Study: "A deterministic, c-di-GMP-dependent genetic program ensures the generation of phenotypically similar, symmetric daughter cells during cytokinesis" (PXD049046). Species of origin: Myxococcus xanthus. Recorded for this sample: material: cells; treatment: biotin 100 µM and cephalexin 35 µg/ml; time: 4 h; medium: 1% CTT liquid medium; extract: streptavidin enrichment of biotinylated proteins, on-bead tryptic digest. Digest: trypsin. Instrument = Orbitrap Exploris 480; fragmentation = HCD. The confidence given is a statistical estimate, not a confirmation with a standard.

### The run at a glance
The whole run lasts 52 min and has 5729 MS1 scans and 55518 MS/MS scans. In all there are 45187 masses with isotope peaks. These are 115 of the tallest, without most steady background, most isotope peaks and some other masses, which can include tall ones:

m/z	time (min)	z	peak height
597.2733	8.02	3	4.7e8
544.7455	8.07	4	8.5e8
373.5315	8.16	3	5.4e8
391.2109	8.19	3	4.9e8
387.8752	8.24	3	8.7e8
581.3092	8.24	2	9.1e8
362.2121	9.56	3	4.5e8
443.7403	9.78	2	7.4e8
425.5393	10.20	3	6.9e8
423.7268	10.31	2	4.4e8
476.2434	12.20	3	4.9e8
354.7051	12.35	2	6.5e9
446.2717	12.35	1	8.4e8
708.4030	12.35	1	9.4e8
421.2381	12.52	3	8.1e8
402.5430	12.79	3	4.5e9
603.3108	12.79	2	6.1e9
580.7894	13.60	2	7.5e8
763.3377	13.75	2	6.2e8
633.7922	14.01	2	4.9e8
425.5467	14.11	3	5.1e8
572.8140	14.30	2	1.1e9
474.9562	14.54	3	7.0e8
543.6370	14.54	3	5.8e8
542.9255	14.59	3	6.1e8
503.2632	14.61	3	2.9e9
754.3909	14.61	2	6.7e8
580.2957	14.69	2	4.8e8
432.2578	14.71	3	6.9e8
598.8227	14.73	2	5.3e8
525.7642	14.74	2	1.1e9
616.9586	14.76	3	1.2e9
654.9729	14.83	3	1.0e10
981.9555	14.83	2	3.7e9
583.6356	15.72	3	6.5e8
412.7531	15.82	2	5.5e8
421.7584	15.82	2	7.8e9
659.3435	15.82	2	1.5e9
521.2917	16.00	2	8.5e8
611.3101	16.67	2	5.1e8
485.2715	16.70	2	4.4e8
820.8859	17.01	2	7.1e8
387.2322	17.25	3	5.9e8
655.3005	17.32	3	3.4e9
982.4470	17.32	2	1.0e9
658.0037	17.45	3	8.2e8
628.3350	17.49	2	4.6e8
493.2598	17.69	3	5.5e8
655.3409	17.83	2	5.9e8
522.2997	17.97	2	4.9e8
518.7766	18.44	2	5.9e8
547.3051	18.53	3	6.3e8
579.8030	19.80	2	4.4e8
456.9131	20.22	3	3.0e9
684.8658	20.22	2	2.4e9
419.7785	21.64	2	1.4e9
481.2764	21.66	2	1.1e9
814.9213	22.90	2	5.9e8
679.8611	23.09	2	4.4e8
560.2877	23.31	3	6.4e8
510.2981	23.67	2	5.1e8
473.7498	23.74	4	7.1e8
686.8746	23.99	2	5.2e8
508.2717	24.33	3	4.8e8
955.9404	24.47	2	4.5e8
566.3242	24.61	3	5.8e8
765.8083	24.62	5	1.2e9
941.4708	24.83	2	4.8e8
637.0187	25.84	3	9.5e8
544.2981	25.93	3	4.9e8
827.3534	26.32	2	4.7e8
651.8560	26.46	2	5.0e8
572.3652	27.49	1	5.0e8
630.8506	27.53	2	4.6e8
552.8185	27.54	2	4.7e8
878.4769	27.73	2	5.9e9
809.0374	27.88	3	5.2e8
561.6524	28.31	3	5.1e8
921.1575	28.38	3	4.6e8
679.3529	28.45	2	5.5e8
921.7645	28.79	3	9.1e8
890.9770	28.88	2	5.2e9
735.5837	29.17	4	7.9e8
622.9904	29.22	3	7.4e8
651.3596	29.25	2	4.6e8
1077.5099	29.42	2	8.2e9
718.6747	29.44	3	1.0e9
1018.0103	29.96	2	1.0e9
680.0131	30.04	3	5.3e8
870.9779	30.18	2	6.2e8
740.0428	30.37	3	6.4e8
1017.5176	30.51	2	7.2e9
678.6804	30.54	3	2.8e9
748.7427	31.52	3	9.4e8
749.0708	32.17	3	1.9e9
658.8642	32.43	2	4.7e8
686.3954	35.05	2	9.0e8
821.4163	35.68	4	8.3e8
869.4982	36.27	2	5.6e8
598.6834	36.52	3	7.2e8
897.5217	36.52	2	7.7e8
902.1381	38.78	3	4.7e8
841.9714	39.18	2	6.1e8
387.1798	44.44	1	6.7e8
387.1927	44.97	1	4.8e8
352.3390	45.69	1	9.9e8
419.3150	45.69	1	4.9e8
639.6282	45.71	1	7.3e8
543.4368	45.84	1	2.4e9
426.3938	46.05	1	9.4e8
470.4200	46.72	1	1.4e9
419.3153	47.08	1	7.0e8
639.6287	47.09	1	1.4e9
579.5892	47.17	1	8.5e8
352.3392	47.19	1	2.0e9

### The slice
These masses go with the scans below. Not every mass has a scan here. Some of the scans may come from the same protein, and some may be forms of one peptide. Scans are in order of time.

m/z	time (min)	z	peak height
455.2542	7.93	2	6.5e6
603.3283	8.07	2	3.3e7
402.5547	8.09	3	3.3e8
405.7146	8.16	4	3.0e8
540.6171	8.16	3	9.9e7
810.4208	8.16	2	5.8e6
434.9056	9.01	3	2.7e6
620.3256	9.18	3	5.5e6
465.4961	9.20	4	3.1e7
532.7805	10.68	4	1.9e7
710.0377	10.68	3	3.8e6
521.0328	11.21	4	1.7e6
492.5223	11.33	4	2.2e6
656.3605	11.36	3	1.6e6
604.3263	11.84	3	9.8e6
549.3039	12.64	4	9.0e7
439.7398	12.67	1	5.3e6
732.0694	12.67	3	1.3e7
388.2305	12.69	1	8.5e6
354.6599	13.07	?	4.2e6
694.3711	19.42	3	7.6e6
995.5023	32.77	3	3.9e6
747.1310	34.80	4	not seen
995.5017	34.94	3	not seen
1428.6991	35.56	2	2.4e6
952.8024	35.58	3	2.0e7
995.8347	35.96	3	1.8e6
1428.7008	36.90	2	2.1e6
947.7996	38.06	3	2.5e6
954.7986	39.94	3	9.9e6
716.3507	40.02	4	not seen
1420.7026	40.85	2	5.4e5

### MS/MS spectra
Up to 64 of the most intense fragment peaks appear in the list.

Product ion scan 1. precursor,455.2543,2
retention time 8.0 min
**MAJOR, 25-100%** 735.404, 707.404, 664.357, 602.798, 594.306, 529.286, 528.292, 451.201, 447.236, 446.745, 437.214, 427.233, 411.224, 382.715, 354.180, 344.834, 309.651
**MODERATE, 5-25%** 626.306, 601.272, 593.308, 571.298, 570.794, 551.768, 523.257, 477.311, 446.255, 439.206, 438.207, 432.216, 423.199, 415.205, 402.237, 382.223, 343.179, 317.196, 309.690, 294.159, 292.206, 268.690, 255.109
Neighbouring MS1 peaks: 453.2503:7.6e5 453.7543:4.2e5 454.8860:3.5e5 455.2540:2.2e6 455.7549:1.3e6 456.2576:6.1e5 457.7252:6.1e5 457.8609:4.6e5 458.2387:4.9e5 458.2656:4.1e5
Labelled peaks: y3 +AAR = 317.196, y5 +PN = 528.292, b4 = 382.223, b7 +PNA = 664.357, b8 +A = 735.404, y7-17^2+ = 382.715, y8-17^2+ = 411.224, a8 = 707.404, prec-18^2+ = 446.255, prec-17^2+ = 446.745, int PNAA = 354.180
Top candidate: AGPRPNAAR [95%]

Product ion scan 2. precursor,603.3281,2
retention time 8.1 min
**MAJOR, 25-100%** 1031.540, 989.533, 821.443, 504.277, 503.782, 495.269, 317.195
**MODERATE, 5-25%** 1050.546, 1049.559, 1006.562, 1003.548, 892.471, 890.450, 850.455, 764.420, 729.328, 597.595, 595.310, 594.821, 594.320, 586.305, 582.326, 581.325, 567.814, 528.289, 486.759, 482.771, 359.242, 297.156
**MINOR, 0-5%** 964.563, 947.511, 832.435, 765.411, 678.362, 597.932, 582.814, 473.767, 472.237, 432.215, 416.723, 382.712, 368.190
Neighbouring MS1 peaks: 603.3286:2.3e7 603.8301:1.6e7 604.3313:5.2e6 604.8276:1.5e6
Against scan 1, this peptide measures about 296.15 Da heavier. Recurring here: scan 1's y3 and y5. Moved by the same mass: that scan's b4 to 678.362 (b7 here), b8 to 1031.540 (b11 here).
Labelled peaks: y3 +AAR = 317.195, y5 +PN = 528.289, y10 = 1006.562, y10^2+ = 503.782, y11^2+ +Q = 567.814, b3 +AQP = 297.156, b4 +A = 368.190, b7 +GPR = 678.362, b11 = 1031.540, y7-17 = 764.420, y7-17^2+ = 382.712, y8-17 = 821.443, y9-17 = 892.471, y10-17 = 989.533, y10-17^2+ = 495.269, b10-17^2+ = 472.237, a11 = 1003.548, prec-18^2+ = 594.320, prec-17^2+ = 594.821
Top candidate: AQPAGPRPNAAR [99%]

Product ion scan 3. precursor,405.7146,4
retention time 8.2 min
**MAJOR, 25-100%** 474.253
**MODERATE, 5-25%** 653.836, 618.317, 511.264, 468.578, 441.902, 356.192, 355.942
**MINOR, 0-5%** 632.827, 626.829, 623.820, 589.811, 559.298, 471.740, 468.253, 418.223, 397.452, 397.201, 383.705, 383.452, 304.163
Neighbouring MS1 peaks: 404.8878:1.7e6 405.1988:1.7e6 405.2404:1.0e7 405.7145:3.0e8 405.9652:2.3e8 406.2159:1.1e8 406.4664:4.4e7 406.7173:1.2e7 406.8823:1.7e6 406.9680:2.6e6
Labelled peaks: y2 +ER = 304.163, y8^2+ = 471.740, y11^2+ +GPR = 626.829, y11^3+ = 418.223, y12^3+ +A = 441.902, y13^3+ +P = 474.253, y13^4+ = 355.942, y10-17^2+ = 589.811, y11-17^2+ = 618.317, y12-17^2+ = 653.836, y13^4+ isotope = 356.192
Top candidate: AQPAGPRPNAAREER [90%]

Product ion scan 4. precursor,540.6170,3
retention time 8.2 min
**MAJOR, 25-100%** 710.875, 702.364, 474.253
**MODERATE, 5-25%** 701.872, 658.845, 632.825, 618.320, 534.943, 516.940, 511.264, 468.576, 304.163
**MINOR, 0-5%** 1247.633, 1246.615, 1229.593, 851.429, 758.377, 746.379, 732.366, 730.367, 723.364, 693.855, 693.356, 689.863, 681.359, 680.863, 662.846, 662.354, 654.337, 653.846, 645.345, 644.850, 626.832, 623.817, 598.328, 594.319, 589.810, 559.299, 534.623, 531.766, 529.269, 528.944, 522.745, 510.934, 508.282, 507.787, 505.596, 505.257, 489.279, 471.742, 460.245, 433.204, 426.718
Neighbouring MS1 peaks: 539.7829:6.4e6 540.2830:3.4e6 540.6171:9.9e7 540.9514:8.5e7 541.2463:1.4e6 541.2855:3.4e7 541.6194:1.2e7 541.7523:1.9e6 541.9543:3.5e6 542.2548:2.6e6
The same neutral mass as scan 3, at another charge and at about the same time. Shared peaks include scan 3's y2, y8^2+, y11^2+ and y13^3+.
Labelled peaks: y2 +ER = 304.163, y3 +E = 433.204, y8^2+ = 471.742, y10^2+ +PR = 598.328, y11^2+ +G = 626.832, y12^2+ +A = 662.354, y13^2+ +P = 710.875, y13^3+ = 474.253, y14^3+ +Q = 516.940, b12^2+ = 594.319, b13^2+ +E = 658.845, b14^2+ +E = 723.364, y10-17^2+ = 589.810, y11-17^2+ = 618.320, y12-17^2+ = 653.846, y13-18^2+ = 701.872, y13-17^2+ = 702.364, prec-18^3+ = 534.623, prec-17^3+ = 534.943
Top candidate: AQPAGPRPNAAREER [99%]

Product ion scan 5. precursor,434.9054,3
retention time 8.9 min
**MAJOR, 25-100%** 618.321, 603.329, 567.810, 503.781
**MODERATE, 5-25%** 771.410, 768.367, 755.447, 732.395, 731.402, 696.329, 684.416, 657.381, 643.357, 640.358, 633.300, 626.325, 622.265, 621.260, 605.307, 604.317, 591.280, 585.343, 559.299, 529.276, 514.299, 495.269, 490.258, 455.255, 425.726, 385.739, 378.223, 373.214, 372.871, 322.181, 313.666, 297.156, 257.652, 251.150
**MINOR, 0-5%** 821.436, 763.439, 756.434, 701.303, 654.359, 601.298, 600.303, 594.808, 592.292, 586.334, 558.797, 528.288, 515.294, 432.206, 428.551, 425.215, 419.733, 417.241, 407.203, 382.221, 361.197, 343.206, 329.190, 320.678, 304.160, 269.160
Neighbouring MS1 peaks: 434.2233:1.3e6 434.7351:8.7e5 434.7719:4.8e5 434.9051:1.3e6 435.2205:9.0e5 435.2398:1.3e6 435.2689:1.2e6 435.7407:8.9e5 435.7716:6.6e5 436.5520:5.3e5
Compared with scan 2, the neutral mass is about 97.05 Da heavier. The peaks in common include that scan's y5, y10^2+ and y11^2+.
Labelled peaks: y5 = 528.288, y8^2+ +GPR = 419.733, y9^2+ +A = 455.255, y10^2+ +P = 503.781, y11^2+ +Q = 567.810, y12^2+ +A = 603.329, b3 +PAQ = 297.156, b11^2+ = 529.276, y8-17 = 821.436, y10-17^2+ = 495.269, y11-17^2+ = 559.299, a3 = 269.160, int AGPR = 382.221
Top candidate: PAQPAGPRPNAAR [99%]

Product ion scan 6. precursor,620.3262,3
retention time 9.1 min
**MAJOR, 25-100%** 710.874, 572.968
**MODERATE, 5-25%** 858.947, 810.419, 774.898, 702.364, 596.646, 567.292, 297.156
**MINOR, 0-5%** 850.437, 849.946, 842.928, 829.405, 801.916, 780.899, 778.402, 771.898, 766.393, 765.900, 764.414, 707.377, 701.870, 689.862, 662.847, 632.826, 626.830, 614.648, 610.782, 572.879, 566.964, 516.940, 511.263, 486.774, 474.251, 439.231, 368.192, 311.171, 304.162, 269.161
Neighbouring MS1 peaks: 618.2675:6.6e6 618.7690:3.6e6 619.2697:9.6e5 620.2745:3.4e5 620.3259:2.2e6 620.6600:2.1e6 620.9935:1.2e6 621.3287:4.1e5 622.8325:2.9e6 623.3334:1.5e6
Relative to scan 4, this peptide measures about 239.13 Da heavier. The peaks in common include that scan's y2, y11^2+ and y13^2+. Shifted by that mass, divided by the ion's charge: scan 4's b13^2+ to 778.402 (b16^2+ here), b14^2+ to 842.928 (b17^2+ here), y14^3+ to 596.646 (y17^3+ here).
Labelled peaks: y2 +ER = 304.162, y11^2+ = 626.830, y13^2+ +PA = 710.874, y14^2+ +Q = 774.898, y15^2+ +A = 810.419, y16^2+ +P = 858.947, y16^3+ = 572.968, y17^3+ +A = 596.646, b4 = 311.171, b5 +Q = 439.231, b16^2+ = 778.402, b17^2+ +E = 842.928, y13-18^2+ = 701.870, y13-17^2+ = 702.364, y14-18^2+ = 765.900, y14-17^2+ = 766.393, y15-17^2+ = 801.916, y16-18^2+ = 849.946, y16-17^2+ = 850.437, prec-17^3+ = 614.648, int PAQ = 297.156, int APAQ = 368.192
Top candidate: AAPAQPAGPRPNAAREER [90%]

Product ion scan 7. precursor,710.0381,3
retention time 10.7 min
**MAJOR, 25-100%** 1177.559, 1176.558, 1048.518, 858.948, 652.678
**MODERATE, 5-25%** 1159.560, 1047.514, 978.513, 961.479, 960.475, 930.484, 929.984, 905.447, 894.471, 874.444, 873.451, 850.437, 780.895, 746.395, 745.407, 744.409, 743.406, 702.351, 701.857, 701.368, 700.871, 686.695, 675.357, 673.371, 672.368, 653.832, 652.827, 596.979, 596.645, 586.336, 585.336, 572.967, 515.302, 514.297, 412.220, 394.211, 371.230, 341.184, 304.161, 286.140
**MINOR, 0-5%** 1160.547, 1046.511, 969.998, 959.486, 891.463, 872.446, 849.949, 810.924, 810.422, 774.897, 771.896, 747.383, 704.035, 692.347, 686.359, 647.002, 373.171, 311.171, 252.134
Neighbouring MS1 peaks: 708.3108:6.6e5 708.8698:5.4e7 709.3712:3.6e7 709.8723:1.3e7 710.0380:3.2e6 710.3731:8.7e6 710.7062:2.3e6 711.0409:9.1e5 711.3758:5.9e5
Compared with scan 6, the neutral mass is about 269.14 Da heavier. Recurring here: scan 6's y2, y14^2+, y15^2+ and y16^2+. Moved by the same mass, divided by the ion's charge: scan 6's y17^3+ to 686.359 (y20^3+ here).
Labelled peaks: y2 +ER = 304.161, y14^2+ = 774.897, y15^2+ +A = 810.422, y16^2+ +P = 858.948, y17^2+ +A = 894.471, y18^2+ +A = 929.984, y19^2+ +P = 978.513, y19^3+ = 652.678, y20^3+ +T = 686.359, b4 = 341.184, b5 +A = 412.220, y12-17^2+ = 653.832, y16-18^2+ = 849.949, y16-17^2+ = 850.437, y19-17^2+ = 969.998, b3-18 = 252.134, b5-18 = 394.211, prec-18^3+ = 704.035, int AAPA = 311.171, y20^3+ isotope = 686.695, y15^2+ isotope = 810.924, y18^2+ isotope = 930.484
Top candidate: ATPAAPAQPAGPRPNAAREER [90%]

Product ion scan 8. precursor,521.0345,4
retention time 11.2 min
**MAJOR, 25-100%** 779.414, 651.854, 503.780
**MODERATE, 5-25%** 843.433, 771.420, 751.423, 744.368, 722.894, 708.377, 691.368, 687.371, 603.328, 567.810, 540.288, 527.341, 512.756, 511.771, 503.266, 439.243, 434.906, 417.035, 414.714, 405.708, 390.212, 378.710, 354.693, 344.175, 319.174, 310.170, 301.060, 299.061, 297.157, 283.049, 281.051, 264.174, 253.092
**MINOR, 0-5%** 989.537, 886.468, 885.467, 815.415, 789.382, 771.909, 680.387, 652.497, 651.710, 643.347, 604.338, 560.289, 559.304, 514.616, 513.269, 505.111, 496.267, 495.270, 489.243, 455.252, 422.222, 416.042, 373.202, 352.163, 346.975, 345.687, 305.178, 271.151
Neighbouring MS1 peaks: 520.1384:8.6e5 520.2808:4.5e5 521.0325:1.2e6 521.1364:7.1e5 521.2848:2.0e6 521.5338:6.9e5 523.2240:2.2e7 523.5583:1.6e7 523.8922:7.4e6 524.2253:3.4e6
Against scan 5, this peptide measures about 778.41 Da heavier. The peaks in common include scan 5's y9^2+, y10^2+, y11^2+ and y12^2+.
Labelled peaks: y9^2+ = 455.252, y10^2+ +P = 503.780, y11^2+ +Q = 567.810, y12^2+ +A = 603.328, y13^2+ +P = 651.854, y13^3+ = 434.906, y14^2+ +A = 687.371, y15^2+ +A = 722.894, y16^2+ +P = 771.420, y16^3+ = 514.616, b2 +NR = 271.151, b4 +PA = 439.243, b5 +T = 540.288, b6^2+ +P = 319.174, b7 +A = 708.377, b7^2+ = 354.693, b8 +A = 779.414, b8^2+ = 390.212, y10-17^2+ = 495.270, y13-17^2+ = 643.347, b6-18^2+ = 310.170, b7-18^2+ = 345.687, a7 = 680.387, a8 = 751.423, int PAQ = 297.157
Top candidate: NRPATPAAPAQPAGPRPNAAR [99%]

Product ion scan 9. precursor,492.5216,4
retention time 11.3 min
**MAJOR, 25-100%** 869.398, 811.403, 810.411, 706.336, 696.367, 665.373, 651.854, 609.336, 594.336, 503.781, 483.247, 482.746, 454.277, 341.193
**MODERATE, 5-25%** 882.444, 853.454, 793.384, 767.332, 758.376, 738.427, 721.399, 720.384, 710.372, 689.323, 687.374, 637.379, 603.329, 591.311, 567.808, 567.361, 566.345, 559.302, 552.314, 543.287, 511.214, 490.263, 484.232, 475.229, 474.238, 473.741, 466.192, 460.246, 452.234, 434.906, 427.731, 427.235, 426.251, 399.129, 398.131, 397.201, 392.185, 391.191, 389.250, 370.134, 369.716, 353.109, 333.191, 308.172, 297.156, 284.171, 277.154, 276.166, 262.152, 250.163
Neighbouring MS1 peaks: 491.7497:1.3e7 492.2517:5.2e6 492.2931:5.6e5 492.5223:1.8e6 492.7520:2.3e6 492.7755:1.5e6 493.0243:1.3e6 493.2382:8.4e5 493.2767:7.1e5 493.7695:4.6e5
Relative to scan 8, the neutral mass is about 114.05 Da lighter. Recurring here: scan 8's y10^2+, y11^2+, y12^2+, y13^2+, y13^3+ and y14^2+. Shifted by that mass, divided by the ion's charge: that scan's b6^2+ to 262.152 (b5^2+ here), b7 to 594.336 (b6 here), b8 to 665.373 (b7 here), b8^2+ to 333.191 (b7^2+ here).
Labelled peaks: y10^2+ = 503.781, y11^2+ +Q = 567.808, y12^2+ +A = 603.329, y13^2+ +P = 651.854, y13^3+ = 434.906, y14^2+ +A = 687.374, b5^2+ = 262.152, b6 +A = 594.336, b7 +A = 665.373, b7^2+ = 333.191, y11-17^2+ = 559.302, b3-17 = 308.172, a6 = 566.345, a7 = 637.379, int PAQ = 297.156
Top candidate: RPATPAAPAQPAGPRPNAAR [90%]

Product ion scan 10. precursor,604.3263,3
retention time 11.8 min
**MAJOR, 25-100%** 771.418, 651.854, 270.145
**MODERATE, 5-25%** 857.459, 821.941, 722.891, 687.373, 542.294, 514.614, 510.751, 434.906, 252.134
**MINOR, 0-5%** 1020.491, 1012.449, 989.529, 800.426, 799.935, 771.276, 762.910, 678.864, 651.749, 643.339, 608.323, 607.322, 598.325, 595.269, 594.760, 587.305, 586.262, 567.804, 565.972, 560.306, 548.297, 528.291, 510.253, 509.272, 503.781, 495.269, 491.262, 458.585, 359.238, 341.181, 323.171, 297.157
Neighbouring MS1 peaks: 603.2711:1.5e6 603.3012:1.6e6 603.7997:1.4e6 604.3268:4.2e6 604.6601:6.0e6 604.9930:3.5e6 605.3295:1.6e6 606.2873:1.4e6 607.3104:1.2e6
Compared with scan 9, this peptide measures about 156.10 Da lighter. The peaks in common include that scan's y10^2+, y11^2+, y13^2+ and y14^2+. Moved by the same mass: scan 9's b7 to 509.272 (b6 here).
Labelled peaks: y5 = 528.291, y10^2+ = 503.781, y11^2+ +Q = 567.804, y13^2+ +PA = 651.854, y14^2+ +A = 687.373, y15^2+ +A = 722.891, y16^2+ +P = 771.418, y16^3+ = 514.614, y17^2+ +T = 821.941, y17^3+ = 548.297, y18^2+ +A = 857.459, b3 +PAT = 270.145, b6 +PAA = 509.272, y10-17 = 989.529, y10-17^2+ = 495.269, y13-17^2+ = 643.339, y14-17^2+ = 678.864, y16-17^2+ = 762.910, b3-18 = 252.134, b6-18 = 491.262, prec-18^3+ = 598.325, int PAQ = 297.157, int PAGP = 323.171, int ATPA = 341.181
Top candidate: PATPAAPAQPAGPRPNAAR [99%]

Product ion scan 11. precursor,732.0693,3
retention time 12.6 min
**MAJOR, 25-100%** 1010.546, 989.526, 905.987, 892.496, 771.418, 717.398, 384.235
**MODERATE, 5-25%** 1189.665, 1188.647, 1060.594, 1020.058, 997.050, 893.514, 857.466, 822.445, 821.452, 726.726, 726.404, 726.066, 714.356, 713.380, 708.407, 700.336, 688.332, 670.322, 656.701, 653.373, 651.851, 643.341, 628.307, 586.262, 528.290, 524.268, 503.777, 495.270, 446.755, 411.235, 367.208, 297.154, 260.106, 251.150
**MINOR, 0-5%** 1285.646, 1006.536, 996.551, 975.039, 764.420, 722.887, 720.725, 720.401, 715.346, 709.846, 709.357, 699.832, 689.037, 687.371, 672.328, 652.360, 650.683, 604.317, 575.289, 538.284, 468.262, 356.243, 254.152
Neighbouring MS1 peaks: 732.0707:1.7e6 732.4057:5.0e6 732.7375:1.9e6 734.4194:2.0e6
Compared with scan 8, this peptide measures about 113.08 Da heavier. Recurring here: that scan's y10^2+, y13^2+, y14^2+, y15^2+ and y16^2+. Shifted by that mass, divided by the ion's charge: that scan's b2 to 384.235 (b3 here), b5 to 653.373 (b6 here), b7 to 821.452 (b8 here), b7^2+ to 411.235 (b8^2+ here), b8 to 892.496 (b9 here).
Labelled peaks: y5 = 528.290, y10 = 1006.536, y10^2+ = 503.777, y13^2+ +PAQ = 651.851, y14^2+ +A = 687.371, y15^2+ +A = 722.887, y16^2+ +P = 771.418, y18^2+ +AT = 857.466, y19^2+ +P = 905.987, b3 +LNR = 384.235, b6 +PAT = 653.373, b8 +PA = 821.452, b8^2+ = 411.235, b9 +A = 892.496, b9^2+ = 446.755, b11 +PA = 1060.594, b12 +Q = 1188.647, b20^2+ = 975.039, b21^2+ +A = 1010.546, y7-17 = 764.420, y10-17 = 989.526, y10-17^2+ = 495.270, y13-17^2+ = 643.341, b3-17 = 367.208, a3 = 356.243, prec-18^3+ = 726.066, prec-17^3+ = 726.404, int PAQ = 297.154
Top candidate: LNRPATPAAPAQPAGPRPNAAR [99%]

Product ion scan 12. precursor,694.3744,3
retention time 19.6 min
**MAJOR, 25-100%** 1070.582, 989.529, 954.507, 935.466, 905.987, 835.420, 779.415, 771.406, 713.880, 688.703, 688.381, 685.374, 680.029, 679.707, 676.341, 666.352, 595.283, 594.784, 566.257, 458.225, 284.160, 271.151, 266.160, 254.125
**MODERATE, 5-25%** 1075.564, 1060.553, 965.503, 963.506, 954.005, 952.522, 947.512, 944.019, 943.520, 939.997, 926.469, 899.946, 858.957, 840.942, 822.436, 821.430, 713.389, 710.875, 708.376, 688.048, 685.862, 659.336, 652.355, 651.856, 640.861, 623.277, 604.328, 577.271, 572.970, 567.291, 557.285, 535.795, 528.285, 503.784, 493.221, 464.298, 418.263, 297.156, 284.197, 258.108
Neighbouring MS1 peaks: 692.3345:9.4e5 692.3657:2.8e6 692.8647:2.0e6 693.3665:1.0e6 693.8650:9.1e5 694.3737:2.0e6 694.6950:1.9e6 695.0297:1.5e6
Same neutral mass as scan 8, in a different charge state, but 8 min later. The peaks in common include scan 8's b2, b7, b8, y10^2+ and y13^2+.
Labelled peaks: y5 = 528.285, y10^2+ = 503.784, y13^2+ +PAQ = 651.856, y19^2+ = 905.987, y19^3+ = 604.328, b2 +NR = 271.151, b7 = 708.376, b8 +A = 779.415, b10 +PA = 947.512, b11 +Q = 1075.564, b20^2+ = 954.005, y8-17 = 821.430, y10-17 = 989.529, b2-17 = 254.125, prec-18^3+ = 688.381, prec-17^3+ = 688.703, int PAQ = 297.156, y13^2+ isotope = 652.355, b20^2+ isotope = 954.507
Top candidate: NRPATPAAPAQPAGPRPNAAR [90%]

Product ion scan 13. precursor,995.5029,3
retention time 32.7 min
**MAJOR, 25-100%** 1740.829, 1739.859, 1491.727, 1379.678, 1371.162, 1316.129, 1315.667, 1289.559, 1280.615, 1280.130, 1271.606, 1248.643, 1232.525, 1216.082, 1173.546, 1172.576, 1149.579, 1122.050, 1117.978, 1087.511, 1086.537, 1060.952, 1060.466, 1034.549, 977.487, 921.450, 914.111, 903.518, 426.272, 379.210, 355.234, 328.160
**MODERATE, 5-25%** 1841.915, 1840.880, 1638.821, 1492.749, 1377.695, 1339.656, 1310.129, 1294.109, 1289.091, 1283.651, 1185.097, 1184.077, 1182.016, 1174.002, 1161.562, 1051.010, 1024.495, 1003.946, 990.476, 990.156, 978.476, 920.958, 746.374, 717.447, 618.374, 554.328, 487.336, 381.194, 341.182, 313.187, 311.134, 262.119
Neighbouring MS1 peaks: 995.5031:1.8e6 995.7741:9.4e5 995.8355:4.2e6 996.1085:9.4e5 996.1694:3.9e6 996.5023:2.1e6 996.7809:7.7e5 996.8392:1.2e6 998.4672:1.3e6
Labelled peaks: y4 = 487.336, y5 +M = 618.374, y6 +V = 717.447, y8 +GE = 903.518, y9 +M = 1034.549, y10 +D = 1149.579, y11 +V = 1248.643, y12 +E = 1377.695, y13 +N = 1491.727, y13^2+ = 746.374, y14 +F = 1638.821, y15 +T = 1739.859, y16 +T = 1840.880, y16^2+ = 920.958, y17^2+ +L = 977.487, y18^2+ +M(+15.99) = 1051.010, y19^2+ +A = 1086.537, y20^2+ +A = 1122.050, y21^2+ +T = 1172.576, y22^2+ +S = 1216.082, y23^2+ +Q = 1280.130, y25^2+ +QA = 1379.678, b3 +LIQ = 355.234, b4 +A = 426.272, b5 +Q = 554.328, y23-17^2+ = 1271.606, y25-17^2+ = 1371.162, prec^2+ = 1492.749, int FN = 262.119, int IQA = 313.187, int QAQ = 328.160
Top candidate: LIQAQSTAAM(+15.99)LTTFNEVDMGEVMALRK [99%]

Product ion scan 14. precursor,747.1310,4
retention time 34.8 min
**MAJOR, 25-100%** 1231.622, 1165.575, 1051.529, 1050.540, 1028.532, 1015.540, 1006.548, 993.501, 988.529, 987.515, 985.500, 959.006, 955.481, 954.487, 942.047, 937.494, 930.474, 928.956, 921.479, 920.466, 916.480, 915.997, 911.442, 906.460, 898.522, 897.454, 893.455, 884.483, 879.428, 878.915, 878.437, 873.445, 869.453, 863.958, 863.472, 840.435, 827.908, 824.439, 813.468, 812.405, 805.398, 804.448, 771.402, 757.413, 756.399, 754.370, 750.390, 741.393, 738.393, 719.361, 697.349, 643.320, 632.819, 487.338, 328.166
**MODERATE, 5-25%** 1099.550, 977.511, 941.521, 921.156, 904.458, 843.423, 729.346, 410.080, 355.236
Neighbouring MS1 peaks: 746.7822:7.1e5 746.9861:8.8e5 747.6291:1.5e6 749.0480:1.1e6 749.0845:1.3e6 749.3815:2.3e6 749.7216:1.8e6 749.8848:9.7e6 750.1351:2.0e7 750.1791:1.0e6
Labelled peaks: y4 = 487.338, y9 = 1050.540, y10 +D = 1165.575, y11^2+ +V = 632.819, y12^2+ +E = 697.349, y13^2+ +N = 754.370, y14^2+ +F = 827.908, y15^2+ +T = 878.437, y16^2+ +T = 928.956, y17^2+ +L = 985.500, b3 +LIQ = 355.236, b9 = 884.483, b10 +M = 1015.540, int QAQ = 328.166
Top candidate: LIQAQSTAAMLTTFNEVDMGEVM(+15.99)ALRK via the M+1 peak [55%]; or LIQAQSTAAMLTTFNEVDM(+15.99)GEVMALRK via the M+1 peak [35%]

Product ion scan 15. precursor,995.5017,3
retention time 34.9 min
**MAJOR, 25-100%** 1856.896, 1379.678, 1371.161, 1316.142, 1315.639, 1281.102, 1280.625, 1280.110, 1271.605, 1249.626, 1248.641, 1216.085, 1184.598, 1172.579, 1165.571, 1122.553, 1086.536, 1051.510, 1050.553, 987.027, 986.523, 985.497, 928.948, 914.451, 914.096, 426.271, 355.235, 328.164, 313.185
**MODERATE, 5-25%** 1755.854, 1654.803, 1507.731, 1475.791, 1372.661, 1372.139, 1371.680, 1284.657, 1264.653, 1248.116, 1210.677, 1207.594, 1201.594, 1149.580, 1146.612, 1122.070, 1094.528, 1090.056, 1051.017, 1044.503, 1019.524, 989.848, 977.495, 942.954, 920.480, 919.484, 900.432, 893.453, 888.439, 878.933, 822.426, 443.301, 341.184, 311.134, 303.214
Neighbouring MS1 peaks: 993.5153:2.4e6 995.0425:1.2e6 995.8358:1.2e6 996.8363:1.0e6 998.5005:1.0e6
The same precursor as scan 13, but 2 min later. A modification may sit on another residue here, which would move the fragments between the two sites. Shared peaks include that scan's b3, b4, y18^2+, y19^2+, y21^2+, y22^2+, y23^2+ and y25^2+.
Labelled peaks: y2 +RK = 303.214, y9 = 1050.553, y10 +D = 1165.571, y11 +V = 1264.653, y13 +NE = 1507.731, y14 +F = 1654.803, y15 +T = 1755.854, y16 +T = 1856.896, y16^2+ = 928.948, y17^2+ +L = 985.497, y18^2+ +M = 1051.017, y19^2+ +A = 1086.536, y21^2+ +TA = 1172.579, y22^2+ +S = 1216.085, y23^2+ +Q = 1280.110, y24^2+ +A = 1315.639, y25^2+ +Q = 1379.678, b3 +LIQ = 355.235, b4 +A = 426.271, y22-17^2+ = 1207.594, y23-64^2+ = 1248.116, y23-17^2+ = 1271.605, y25-17^2+ = 1371.161, int IQA = 313.185, int QAQ = 328.164, y18^2+ isotope = 1051.510, y24^2+ isotope = 1316.142
Top candidate: LIQAQSTAAMLTTFNEVDMGEVM(+15.99)ALRK [65%]; or LIQAQSTAAMLTTFNEVDM(+15.99)GEVMALRK [35%]

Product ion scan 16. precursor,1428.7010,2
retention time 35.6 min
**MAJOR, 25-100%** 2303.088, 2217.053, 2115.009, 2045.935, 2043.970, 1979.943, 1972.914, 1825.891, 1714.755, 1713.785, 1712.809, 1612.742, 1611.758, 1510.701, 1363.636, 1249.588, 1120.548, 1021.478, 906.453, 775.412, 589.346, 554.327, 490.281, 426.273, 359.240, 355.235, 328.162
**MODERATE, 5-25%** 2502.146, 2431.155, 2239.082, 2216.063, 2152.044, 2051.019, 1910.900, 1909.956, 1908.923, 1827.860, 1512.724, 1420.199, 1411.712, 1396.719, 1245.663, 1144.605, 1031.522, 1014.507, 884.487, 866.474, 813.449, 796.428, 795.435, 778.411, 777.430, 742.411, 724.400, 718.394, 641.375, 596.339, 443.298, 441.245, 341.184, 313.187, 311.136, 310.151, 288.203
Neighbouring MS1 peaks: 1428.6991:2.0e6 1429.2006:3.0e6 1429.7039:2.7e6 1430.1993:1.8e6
Relative to scan 13, the neutral mass is about 128.10 Da lighter. Shared peaks include that scan's b3, b4 and b5. Moved by the same mass: that scan's y4 to 359.240 (y3 here), y5 to 490.281 (y4 here), y6 to 589.346 (y5 here), y8 to 775.412 (y7 here), y9 to 906.453 (y8 here).
Labelled peaks: y2 +LR = 288.203, y3 +A = 359.240, y4 +M = 490.281, y5 +V = 589.346, y6 +E = 718.394, y7 +G = 775.412, y8 +M = 906.453, y9 +D = 1021.478, y10 +V = 1120.548, y11 +E = 1249.588, y12 +N = 1363.636, y13 +F = 1510.701, y14 +T = 1611.758, y15 +T = 1712.809, y16 +L = 1825.891, y17 +M(+15.99) = 1972.914, y18 +A = 2043.970, y19 +A = 2115.009, y20 +T = 2216.063, y21 +S = 2303.088, y22 +Q = 2431.155, y23 +A = 2502.146, b3 +LIQ = 355.235, b4 +A = 426.273, b5 +Q = 554.327, b7 +ST = 742.411, b8 +A = 813.449, b9 +A = 884.487, b10 +M(+15.99) = 1031.522, b11 +L = 1144.605, b12 +T = 1245.663, y17-64 = 1908.923, y20-64 = 2152.044, y21-64 = 2239.082, b7-18 = 724.400, b8-18 = 795.435, b8-17 = 796.428, b9-18 = 866.474, b10-17 = 1014.507, prec-17^2+ = 1420.199, int IQA = 313.187, int QAQ = 328.162, int IQAQ = 441.245, y20 isotope = 2217.053
Top candidate: LIQAQSTAAM(+15.99)LTTFNEVDMGEVMALR [99%]

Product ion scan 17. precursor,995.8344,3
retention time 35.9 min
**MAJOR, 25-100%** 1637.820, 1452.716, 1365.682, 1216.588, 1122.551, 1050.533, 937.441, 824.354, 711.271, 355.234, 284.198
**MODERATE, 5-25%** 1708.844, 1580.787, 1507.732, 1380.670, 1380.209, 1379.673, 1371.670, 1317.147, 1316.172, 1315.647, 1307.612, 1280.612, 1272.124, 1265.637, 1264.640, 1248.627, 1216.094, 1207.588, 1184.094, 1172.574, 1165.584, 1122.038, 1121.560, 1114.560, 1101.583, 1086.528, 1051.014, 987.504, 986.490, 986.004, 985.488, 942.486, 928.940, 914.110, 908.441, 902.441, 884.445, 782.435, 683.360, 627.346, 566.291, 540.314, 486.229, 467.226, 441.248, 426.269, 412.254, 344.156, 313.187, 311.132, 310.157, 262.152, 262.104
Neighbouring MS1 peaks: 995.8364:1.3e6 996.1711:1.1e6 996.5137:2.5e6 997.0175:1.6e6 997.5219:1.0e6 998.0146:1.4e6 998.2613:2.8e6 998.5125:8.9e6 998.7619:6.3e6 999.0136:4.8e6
Labelled peaks: y9 = 1050.533, y10 +D = 1165.584, y11 +V = 1264.640, y13 +NE = 1507.732, y16^2+ +TTF = 928.940, y17^2+ +L = 985.488, y18^2+ +M = 1051.014, y19^2+ +A = 1086.528, y20^2+ +A = 1122.038, y21^2+ +T = 1172.574, y22^2+ +S = 1216.094, y24^2+ +AQ = 1315.647, y25^2+ +Q = 1379.673, b3 +LIQ = 355.234, b4 +A = 426.269, y22-64^2+ = 1184.094, y22-17^2+ = 1207.588, int IQA = 313.187, int IQAQ = 441.248, y22^2+ isotope = 1216.588, y11 isotope = 1265.637
Top candidate: LIQAQSTAAMLTTFNEVDMGEVM(+15.99)ALRK via the M+1 peak [65%]; or LIQAQSTAAMLTTFNEVDM(+15.99)GEVMALRK via the M+1 peak [30%]

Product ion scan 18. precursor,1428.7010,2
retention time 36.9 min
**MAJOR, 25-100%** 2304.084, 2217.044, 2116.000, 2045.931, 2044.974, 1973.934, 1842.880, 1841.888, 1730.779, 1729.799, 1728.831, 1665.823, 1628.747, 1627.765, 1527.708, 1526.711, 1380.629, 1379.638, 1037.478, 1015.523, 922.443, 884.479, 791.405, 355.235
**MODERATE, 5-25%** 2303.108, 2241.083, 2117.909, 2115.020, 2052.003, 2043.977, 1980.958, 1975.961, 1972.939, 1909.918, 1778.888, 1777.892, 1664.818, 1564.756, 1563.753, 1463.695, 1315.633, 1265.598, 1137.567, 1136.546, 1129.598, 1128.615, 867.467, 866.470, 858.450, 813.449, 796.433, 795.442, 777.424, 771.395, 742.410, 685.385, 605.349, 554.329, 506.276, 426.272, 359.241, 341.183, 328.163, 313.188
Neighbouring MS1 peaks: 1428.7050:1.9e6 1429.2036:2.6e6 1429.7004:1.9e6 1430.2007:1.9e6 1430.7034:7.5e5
Same precursor as scan 16. A modification may sit on another residue here, which would move the fragments between the two sites. Shared peaks include that scan's b7, b8, b9, y3, y17, y18, y19 and y21.
Labelled peaks: y3 +ALR = 359.241, y4 +M(+15.99) = 506.276, y5 +V = 605.349, y7 +GE = 791.405, y8 +M = 922.443, y9 +D = 1037.478, y10 +V = 1136.546, y11 +E = 1265.598, y12 +N = 1379.638, y13 +F = 1526.711, y14 +T = 1627.765, y16 +LT = 1841.888, y17 +M = 1972.939, y18 +A = 2043.977, y19 +A = 2115.020, y21 +ST = 2303.108, y24^2+ +QAQ = 1315.633, b3 +LIQ = 355.235, b4 +A = 426.272, b5 +Q = 554.329, b7 +ST = 742.410, b8 +A = 813.449, b9 +A = 884.479, b10 +M = 1015.523, b11 +L = 1128.615, y8-64 = 858.450, y14-64 = 1563.753, y16-64 = 1777.892, b8-18 = 795.442, b8-17 = 796.433, b9-18 = 866.470, b9-17 = 867.467, int IQA = 313.188, int QAQ = 328.163, y13 isotope = 1527.708, y14-64 isotope = 1564.756, y16-64 isotope = 1778.888
Top candidate: LIQAQSTAAMLTTFNEVDMGEVM(+15.99)ALR [99%]

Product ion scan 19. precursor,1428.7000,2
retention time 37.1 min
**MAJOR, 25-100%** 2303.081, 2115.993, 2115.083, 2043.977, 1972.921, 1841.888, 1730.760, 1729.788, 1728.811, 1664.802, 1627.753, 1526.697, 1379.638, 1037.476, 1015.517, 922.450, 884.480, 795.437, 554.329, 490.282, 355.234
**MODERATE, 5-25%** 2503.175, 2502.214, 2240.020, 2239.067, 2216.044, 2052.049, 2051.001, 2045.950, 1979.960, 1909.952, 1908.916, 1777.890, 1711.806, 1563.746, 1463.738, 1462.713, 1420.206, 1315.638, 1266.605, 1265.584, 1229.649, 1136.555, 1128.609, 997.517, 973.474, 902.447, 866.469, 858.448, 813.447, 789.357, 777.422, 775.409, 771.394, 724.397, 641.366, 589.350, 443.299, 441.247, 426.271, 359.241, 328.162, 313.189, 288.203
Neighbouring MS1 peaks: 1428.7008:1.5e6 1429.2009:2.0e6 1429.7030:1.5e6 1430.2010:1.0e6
Same precursor as scan 16, but 2 min later. A modification may sit on another residue here, which would move the fragments between the two sites. The peaks in common include scan 16's y3, y4, y5, y7, y17, y18, y20 and y21.
Labelled peaks: y2 +LR = 288.203, y3 +A = 359.241, y4 +M = 490.282, y5 +V = 589.350, y7 +GE = 775.409, y8 +M(+15.99) = 922.450, y9 +D = 1037.476, y10 +V = 1136.555, y11 +E = 1265.584, y12 +N = 1379.638, y13 +F = 1526.697, y14 +T = 1627.753, y15 +T = 1728.811, y16 +L = 1841.888, y17 +M = 1972.921, y18 +A = 2043.977, y20 +TA = 2216.044, y21 +S = 2303.081, y23 +AQ = 2502.214, y24^2+ +Q = 1315.638, b3 +LIQ = 355.234, b4 +A = 426.271, b5 +Q = 554.329, b6 +S = 641.366, b8 +TA = 813.447, b9 +A = 884.480, b10 +M = 1015.517, b11 +L = 1128.609, b12 +T = 1229.649, y8-64 = 858.448, y9-64 = 973.474, y14-64 = 1563.746, y15-64 = 1664.802, y16-64 = 1777.890, y17-64 = 1908.916, y18-64 = 1979.960, y19-64 = 2051.001, y21-64 = 2239.067, b7-18 = 724.397, b8-18 = 795.437, b9-18 = 866.469, b10-18 = 997.517, prec-17^2+ = 1420.206, int IQA = 313.189, int QAQ = 328.162, int IQAQ = 441.247
Top candidate: LIQAQSTAAMLTTFNEVDM(+15.99)GEVMALR [99%]

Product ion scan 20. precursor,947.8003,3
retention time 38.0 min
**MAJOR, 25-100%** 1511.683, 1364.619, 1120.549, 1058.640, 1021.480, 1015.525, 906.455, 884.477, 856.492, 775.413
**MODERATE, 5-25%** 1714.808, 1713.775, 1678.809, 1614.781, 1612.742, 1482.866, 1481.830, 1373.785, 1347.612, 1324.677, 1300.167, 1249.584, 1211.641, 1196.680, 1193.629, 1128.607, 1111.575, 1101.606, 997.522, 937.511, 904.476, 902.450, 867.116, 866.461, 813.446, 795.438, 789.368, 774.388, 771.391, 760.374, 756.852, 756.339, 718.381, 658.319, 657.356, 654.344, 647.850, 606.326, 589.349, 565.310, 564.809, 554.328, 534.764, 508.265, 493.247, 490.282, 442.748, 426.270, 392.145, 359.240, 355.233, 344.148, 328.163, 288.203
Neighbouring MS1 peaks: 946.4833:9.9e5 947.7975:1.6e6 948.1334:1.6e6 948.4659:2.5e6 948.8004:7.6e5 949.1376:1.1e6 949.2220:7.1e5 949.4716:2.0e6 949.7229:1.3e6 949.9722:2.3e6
Relative to scan 19, this peptide measures about 15.01 Da lighter. Shared peaks include that scan's b9, b10, b11, y2, y3, y4, y5 and y7. Moved by the same mass: that scan's y12 to 1364.619, y13 to 1511.683, y14 to 1612.742, y15 to 1713.775.
Labelled peaks: y2 +LR = 288.203, y3 +A = 359.240, y4 +M = 490.282, y5 +V = 589.349, y7 +GE = 775.413, y8 +M = 906.455, y9 +D = 1021.480, y10 +V = 1120.549, y11 +E = 1249.584, y12 +N(+0.98) = 1364.619, y13 +F = 1511.683, y13^2+ = 756.339, y14 +T = 1612.742, y15 +T = 1713.775, b3 +LIQ = 355.233, b4 +A = 426.270, b5 +Q = 554.328, b8 +STA = 813.446, b9 +A = 884.477, b10 +M = 1015.525, b11 +L = 1128.607, b8-18 = 795.438, b10-18 = 997.522, b11-17 = 1111.575, b12-18 = 1211.641, a9 = 856.492, int QAQ = 328.163, int FN(+0.98)E = 392.145
Top candidate: LIQAQSTAAMLTTFN(+0.98)EVDMGEVMALR [99%]

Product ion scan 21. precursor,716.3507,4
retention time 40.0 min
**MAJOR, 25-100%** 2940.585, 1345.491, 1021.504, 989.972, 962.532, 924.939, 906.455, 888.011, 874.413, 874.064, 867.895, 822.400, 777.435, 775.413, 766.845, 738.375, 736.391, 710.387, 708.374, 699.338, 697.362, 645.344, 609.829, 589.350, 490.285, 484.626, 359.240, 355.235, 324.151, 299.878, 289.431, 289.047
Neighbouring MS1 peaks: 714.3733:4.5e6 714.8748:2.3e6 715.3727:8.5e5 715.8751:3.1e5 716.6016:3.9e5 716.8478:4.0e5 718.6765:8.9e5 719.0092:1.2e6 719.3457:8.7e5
Labelled peaks: y3 +ALR = 359.240, y4 +M = 490.285, y5 +V = 589.350, y7 +GE = 775.413, y8 +M = 906.455, y13^2+ = 766.845, y15^2+ +TT = 867.895, b3 +LIQ = 355.235
Top candidate: LIQAQSTAAMLTTFNEVDMGEVMALR and a sodium ion in place of a proton (+21.982 Da), position not fixed by the fragments [40%]

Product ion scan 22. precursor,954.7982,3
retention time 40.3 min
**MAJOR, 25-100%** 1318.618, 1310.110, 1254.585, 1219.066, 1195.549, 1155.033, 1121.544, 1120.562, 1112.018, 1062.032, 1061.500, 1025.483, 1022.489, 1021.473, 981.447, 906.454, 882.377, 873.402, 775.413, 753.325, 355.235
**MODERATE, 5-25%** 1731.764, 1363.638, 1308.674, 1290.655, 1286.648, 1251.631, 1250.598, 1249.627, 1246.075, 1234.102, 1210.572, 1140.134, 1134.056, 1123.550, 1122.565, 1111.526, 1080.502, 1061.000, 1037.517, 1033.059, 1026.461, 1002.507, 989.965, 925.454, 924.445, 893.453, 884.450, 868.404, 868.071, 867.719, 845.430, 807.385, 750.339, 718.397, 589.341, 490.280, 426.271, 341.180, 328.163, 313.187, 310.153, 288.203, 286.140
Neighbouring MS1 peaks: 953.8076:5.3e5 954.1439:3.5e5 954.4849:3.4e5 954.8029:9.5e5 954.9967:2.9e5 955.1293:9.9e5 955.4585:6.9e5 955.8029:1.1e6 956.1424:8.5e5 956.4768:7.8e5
Labelled peaks: no ion series assigned
Top candidate: no peptide assigned

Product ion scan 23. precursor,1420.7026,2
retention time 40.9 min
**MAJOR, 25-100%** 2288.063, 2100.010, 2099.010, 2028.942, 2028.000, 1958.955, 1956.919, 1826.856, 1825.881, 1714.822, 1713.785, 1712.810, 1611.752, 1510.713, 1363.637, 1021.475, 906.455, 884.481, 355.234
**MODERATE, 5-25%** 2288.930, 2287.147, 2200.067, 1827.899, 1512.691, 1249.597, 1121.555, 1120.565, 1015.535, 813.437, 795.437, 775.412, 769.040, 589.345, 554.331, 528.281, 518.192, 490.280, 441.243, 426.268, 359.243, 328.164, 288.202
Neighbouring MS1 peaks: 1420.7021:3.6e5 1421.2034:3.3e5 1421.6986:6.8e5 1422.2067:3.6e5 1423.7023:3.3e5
Compared with scan 20, the neutral mass is about 0.99 Da lighter. Recurring here: scan 20's y3, y4, y5, y7, y8, y9, y10 and y11. Moved by the same mass: that scan's y12 to 1363.637, y13 to 1510.713, y14 to 1611.752, y15 to 1712.810.
Labelled peaks: y2 +LR = 288.202, y3 +A = 359.243, y4 +M = 490.280, y5 +V = 589.345, y7 +GE = 775.412, y8 +M = 906.455, y9 +D = 1021.475, y10 +V = 1120.565, y11 +E = 1249.597, y12 +N = 1363.637, y13 +F = 1510.713, y14 +T = 1611.752, y15 +T = 1712.810, y16 +L = 1825.881, y17 +M = 1956.919, y19 +AA = 2099.010, y20 +T = 2200.067, b3 +LIQ = 355.234, b4 +A = 426.268, b5 +Q = 554.331, b8 +STA = 813.437, b9 +A = 884.481, b10 +M = 1015.535, b8-18 = 795.437, int QAQ = 328.164, int IQAQ = 441.243, y19 isotope = 2100.010
Top candidate: LIQAQSTAAMLTTFNEVDMGEVMALR [99%]

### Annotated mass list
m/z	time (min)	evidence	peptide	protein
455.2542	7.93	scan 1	AGPRPNAAR	sucB
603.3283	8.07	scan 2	AQPAGPRPNAAR	sucB
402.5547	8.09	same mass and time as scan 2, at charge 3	AQPAGPRPNAAR	sucB
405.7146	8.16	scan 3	AQPAGPRPNAAREER	sucB
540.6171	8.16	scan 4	AQPAGPRPNAAREER	sucB
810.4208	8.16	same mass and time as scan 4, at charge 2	AQPAGPRPNAAREER	sucB
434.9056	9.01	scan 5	PAQPAGPRPNAAR	sucB
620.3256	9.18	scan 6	AAPAQPAGPRPNAAREER	sucB
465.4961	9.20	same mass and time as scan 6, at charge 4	AAPAQPAGPRPNAAREER	sucB
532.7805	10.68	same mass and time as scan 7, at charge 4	ATPAAPAQPAGPRPNAAREER	sucB
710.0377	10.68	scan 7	ATPAAPAQPAGPRPNAAREER	sucB
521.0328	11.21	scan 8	NRPATPAAPAQPAGPRPNAAR	sucB
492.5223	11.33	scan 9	RPATPAAPAQPAGPRPNAAR	sucB
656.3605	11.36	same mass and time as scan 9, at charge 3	RPATPAAPAQPAGPRPNAAR	sucB
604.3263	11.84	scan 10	PATPAAPAQPAGPRPNAAR	sucB
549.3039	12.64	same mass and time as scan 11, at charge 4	LNRPATPAAPAQPAGPRPNAAR	sucB
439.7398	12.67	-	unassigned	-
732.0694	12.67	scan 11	LNRPATPAAPAQPAGPRPNAAR	sucB
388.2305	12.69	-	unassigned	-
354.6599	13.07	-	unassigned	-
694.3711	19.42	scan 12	NRPATPAAPAQPAGPRPNAAR	sucB
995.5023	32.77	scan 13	LIQAQSTAAM(+15.99)LTTFNEVDMGEVMALRK	sucB
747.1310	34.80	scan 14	LIQAQSTAAMLTTFNEVDMGEVM(+15.99)ALRK via the M+1 peak (site uncertain)	sucB
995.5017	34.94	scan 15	LIQAQSTAAMLTTFNEVDMGEVM(+15.99)ALRK (site uncertain)	sucB
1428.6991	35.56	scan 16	LIQAQSTAAM(+15.99)LTTFNEVDMGEVMALR	sucB
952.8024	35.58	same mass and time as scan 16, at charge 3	LIQAQSTAAM(+15.99)LTTFNEVDMGEVMALR	sucB
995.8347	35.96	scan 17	LIQAQSTAAMLTTFNEVDMGEVM(+15.99)ALRK via the M+1 peak (site uncertain)	sucB
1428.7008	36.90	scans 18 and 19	LIQAQSTAAMLTTFNEVDM(+15.99)GEVMALR	sucB
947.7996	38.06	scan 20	LIQAQSTAAMLTTFN(+0.98)EVDMGEVMALR	sucB
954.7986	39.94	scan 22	unassigned	-
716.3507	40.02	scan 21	LIQAQSTAAMLTTFNEVDMGEVMALR and a sodium ion in place of a proton (+21.982 Da), position not fixed by the fragments (only a guess)	sucB, if the peptide is right
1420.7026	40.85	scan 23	LIQAQSTAAMLTTFNEVDMGEVMALR	sucB

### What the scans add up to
- Scans 1, 2, 3, 4, 5, 6, 7, 8, 9, 10, 11, 12, 13, 14, 15, 16, 17, 18, 19, 20 and 23: 12 peptides of Dihydrolipoyllysine-residue succinyltransferase component of 2-oxoglutarate dehydrogenase complex (sucB, Q1CZK2). These scans cover residues 147-171 and 185-211 of its 398 residues. Scan 21 may belong here too.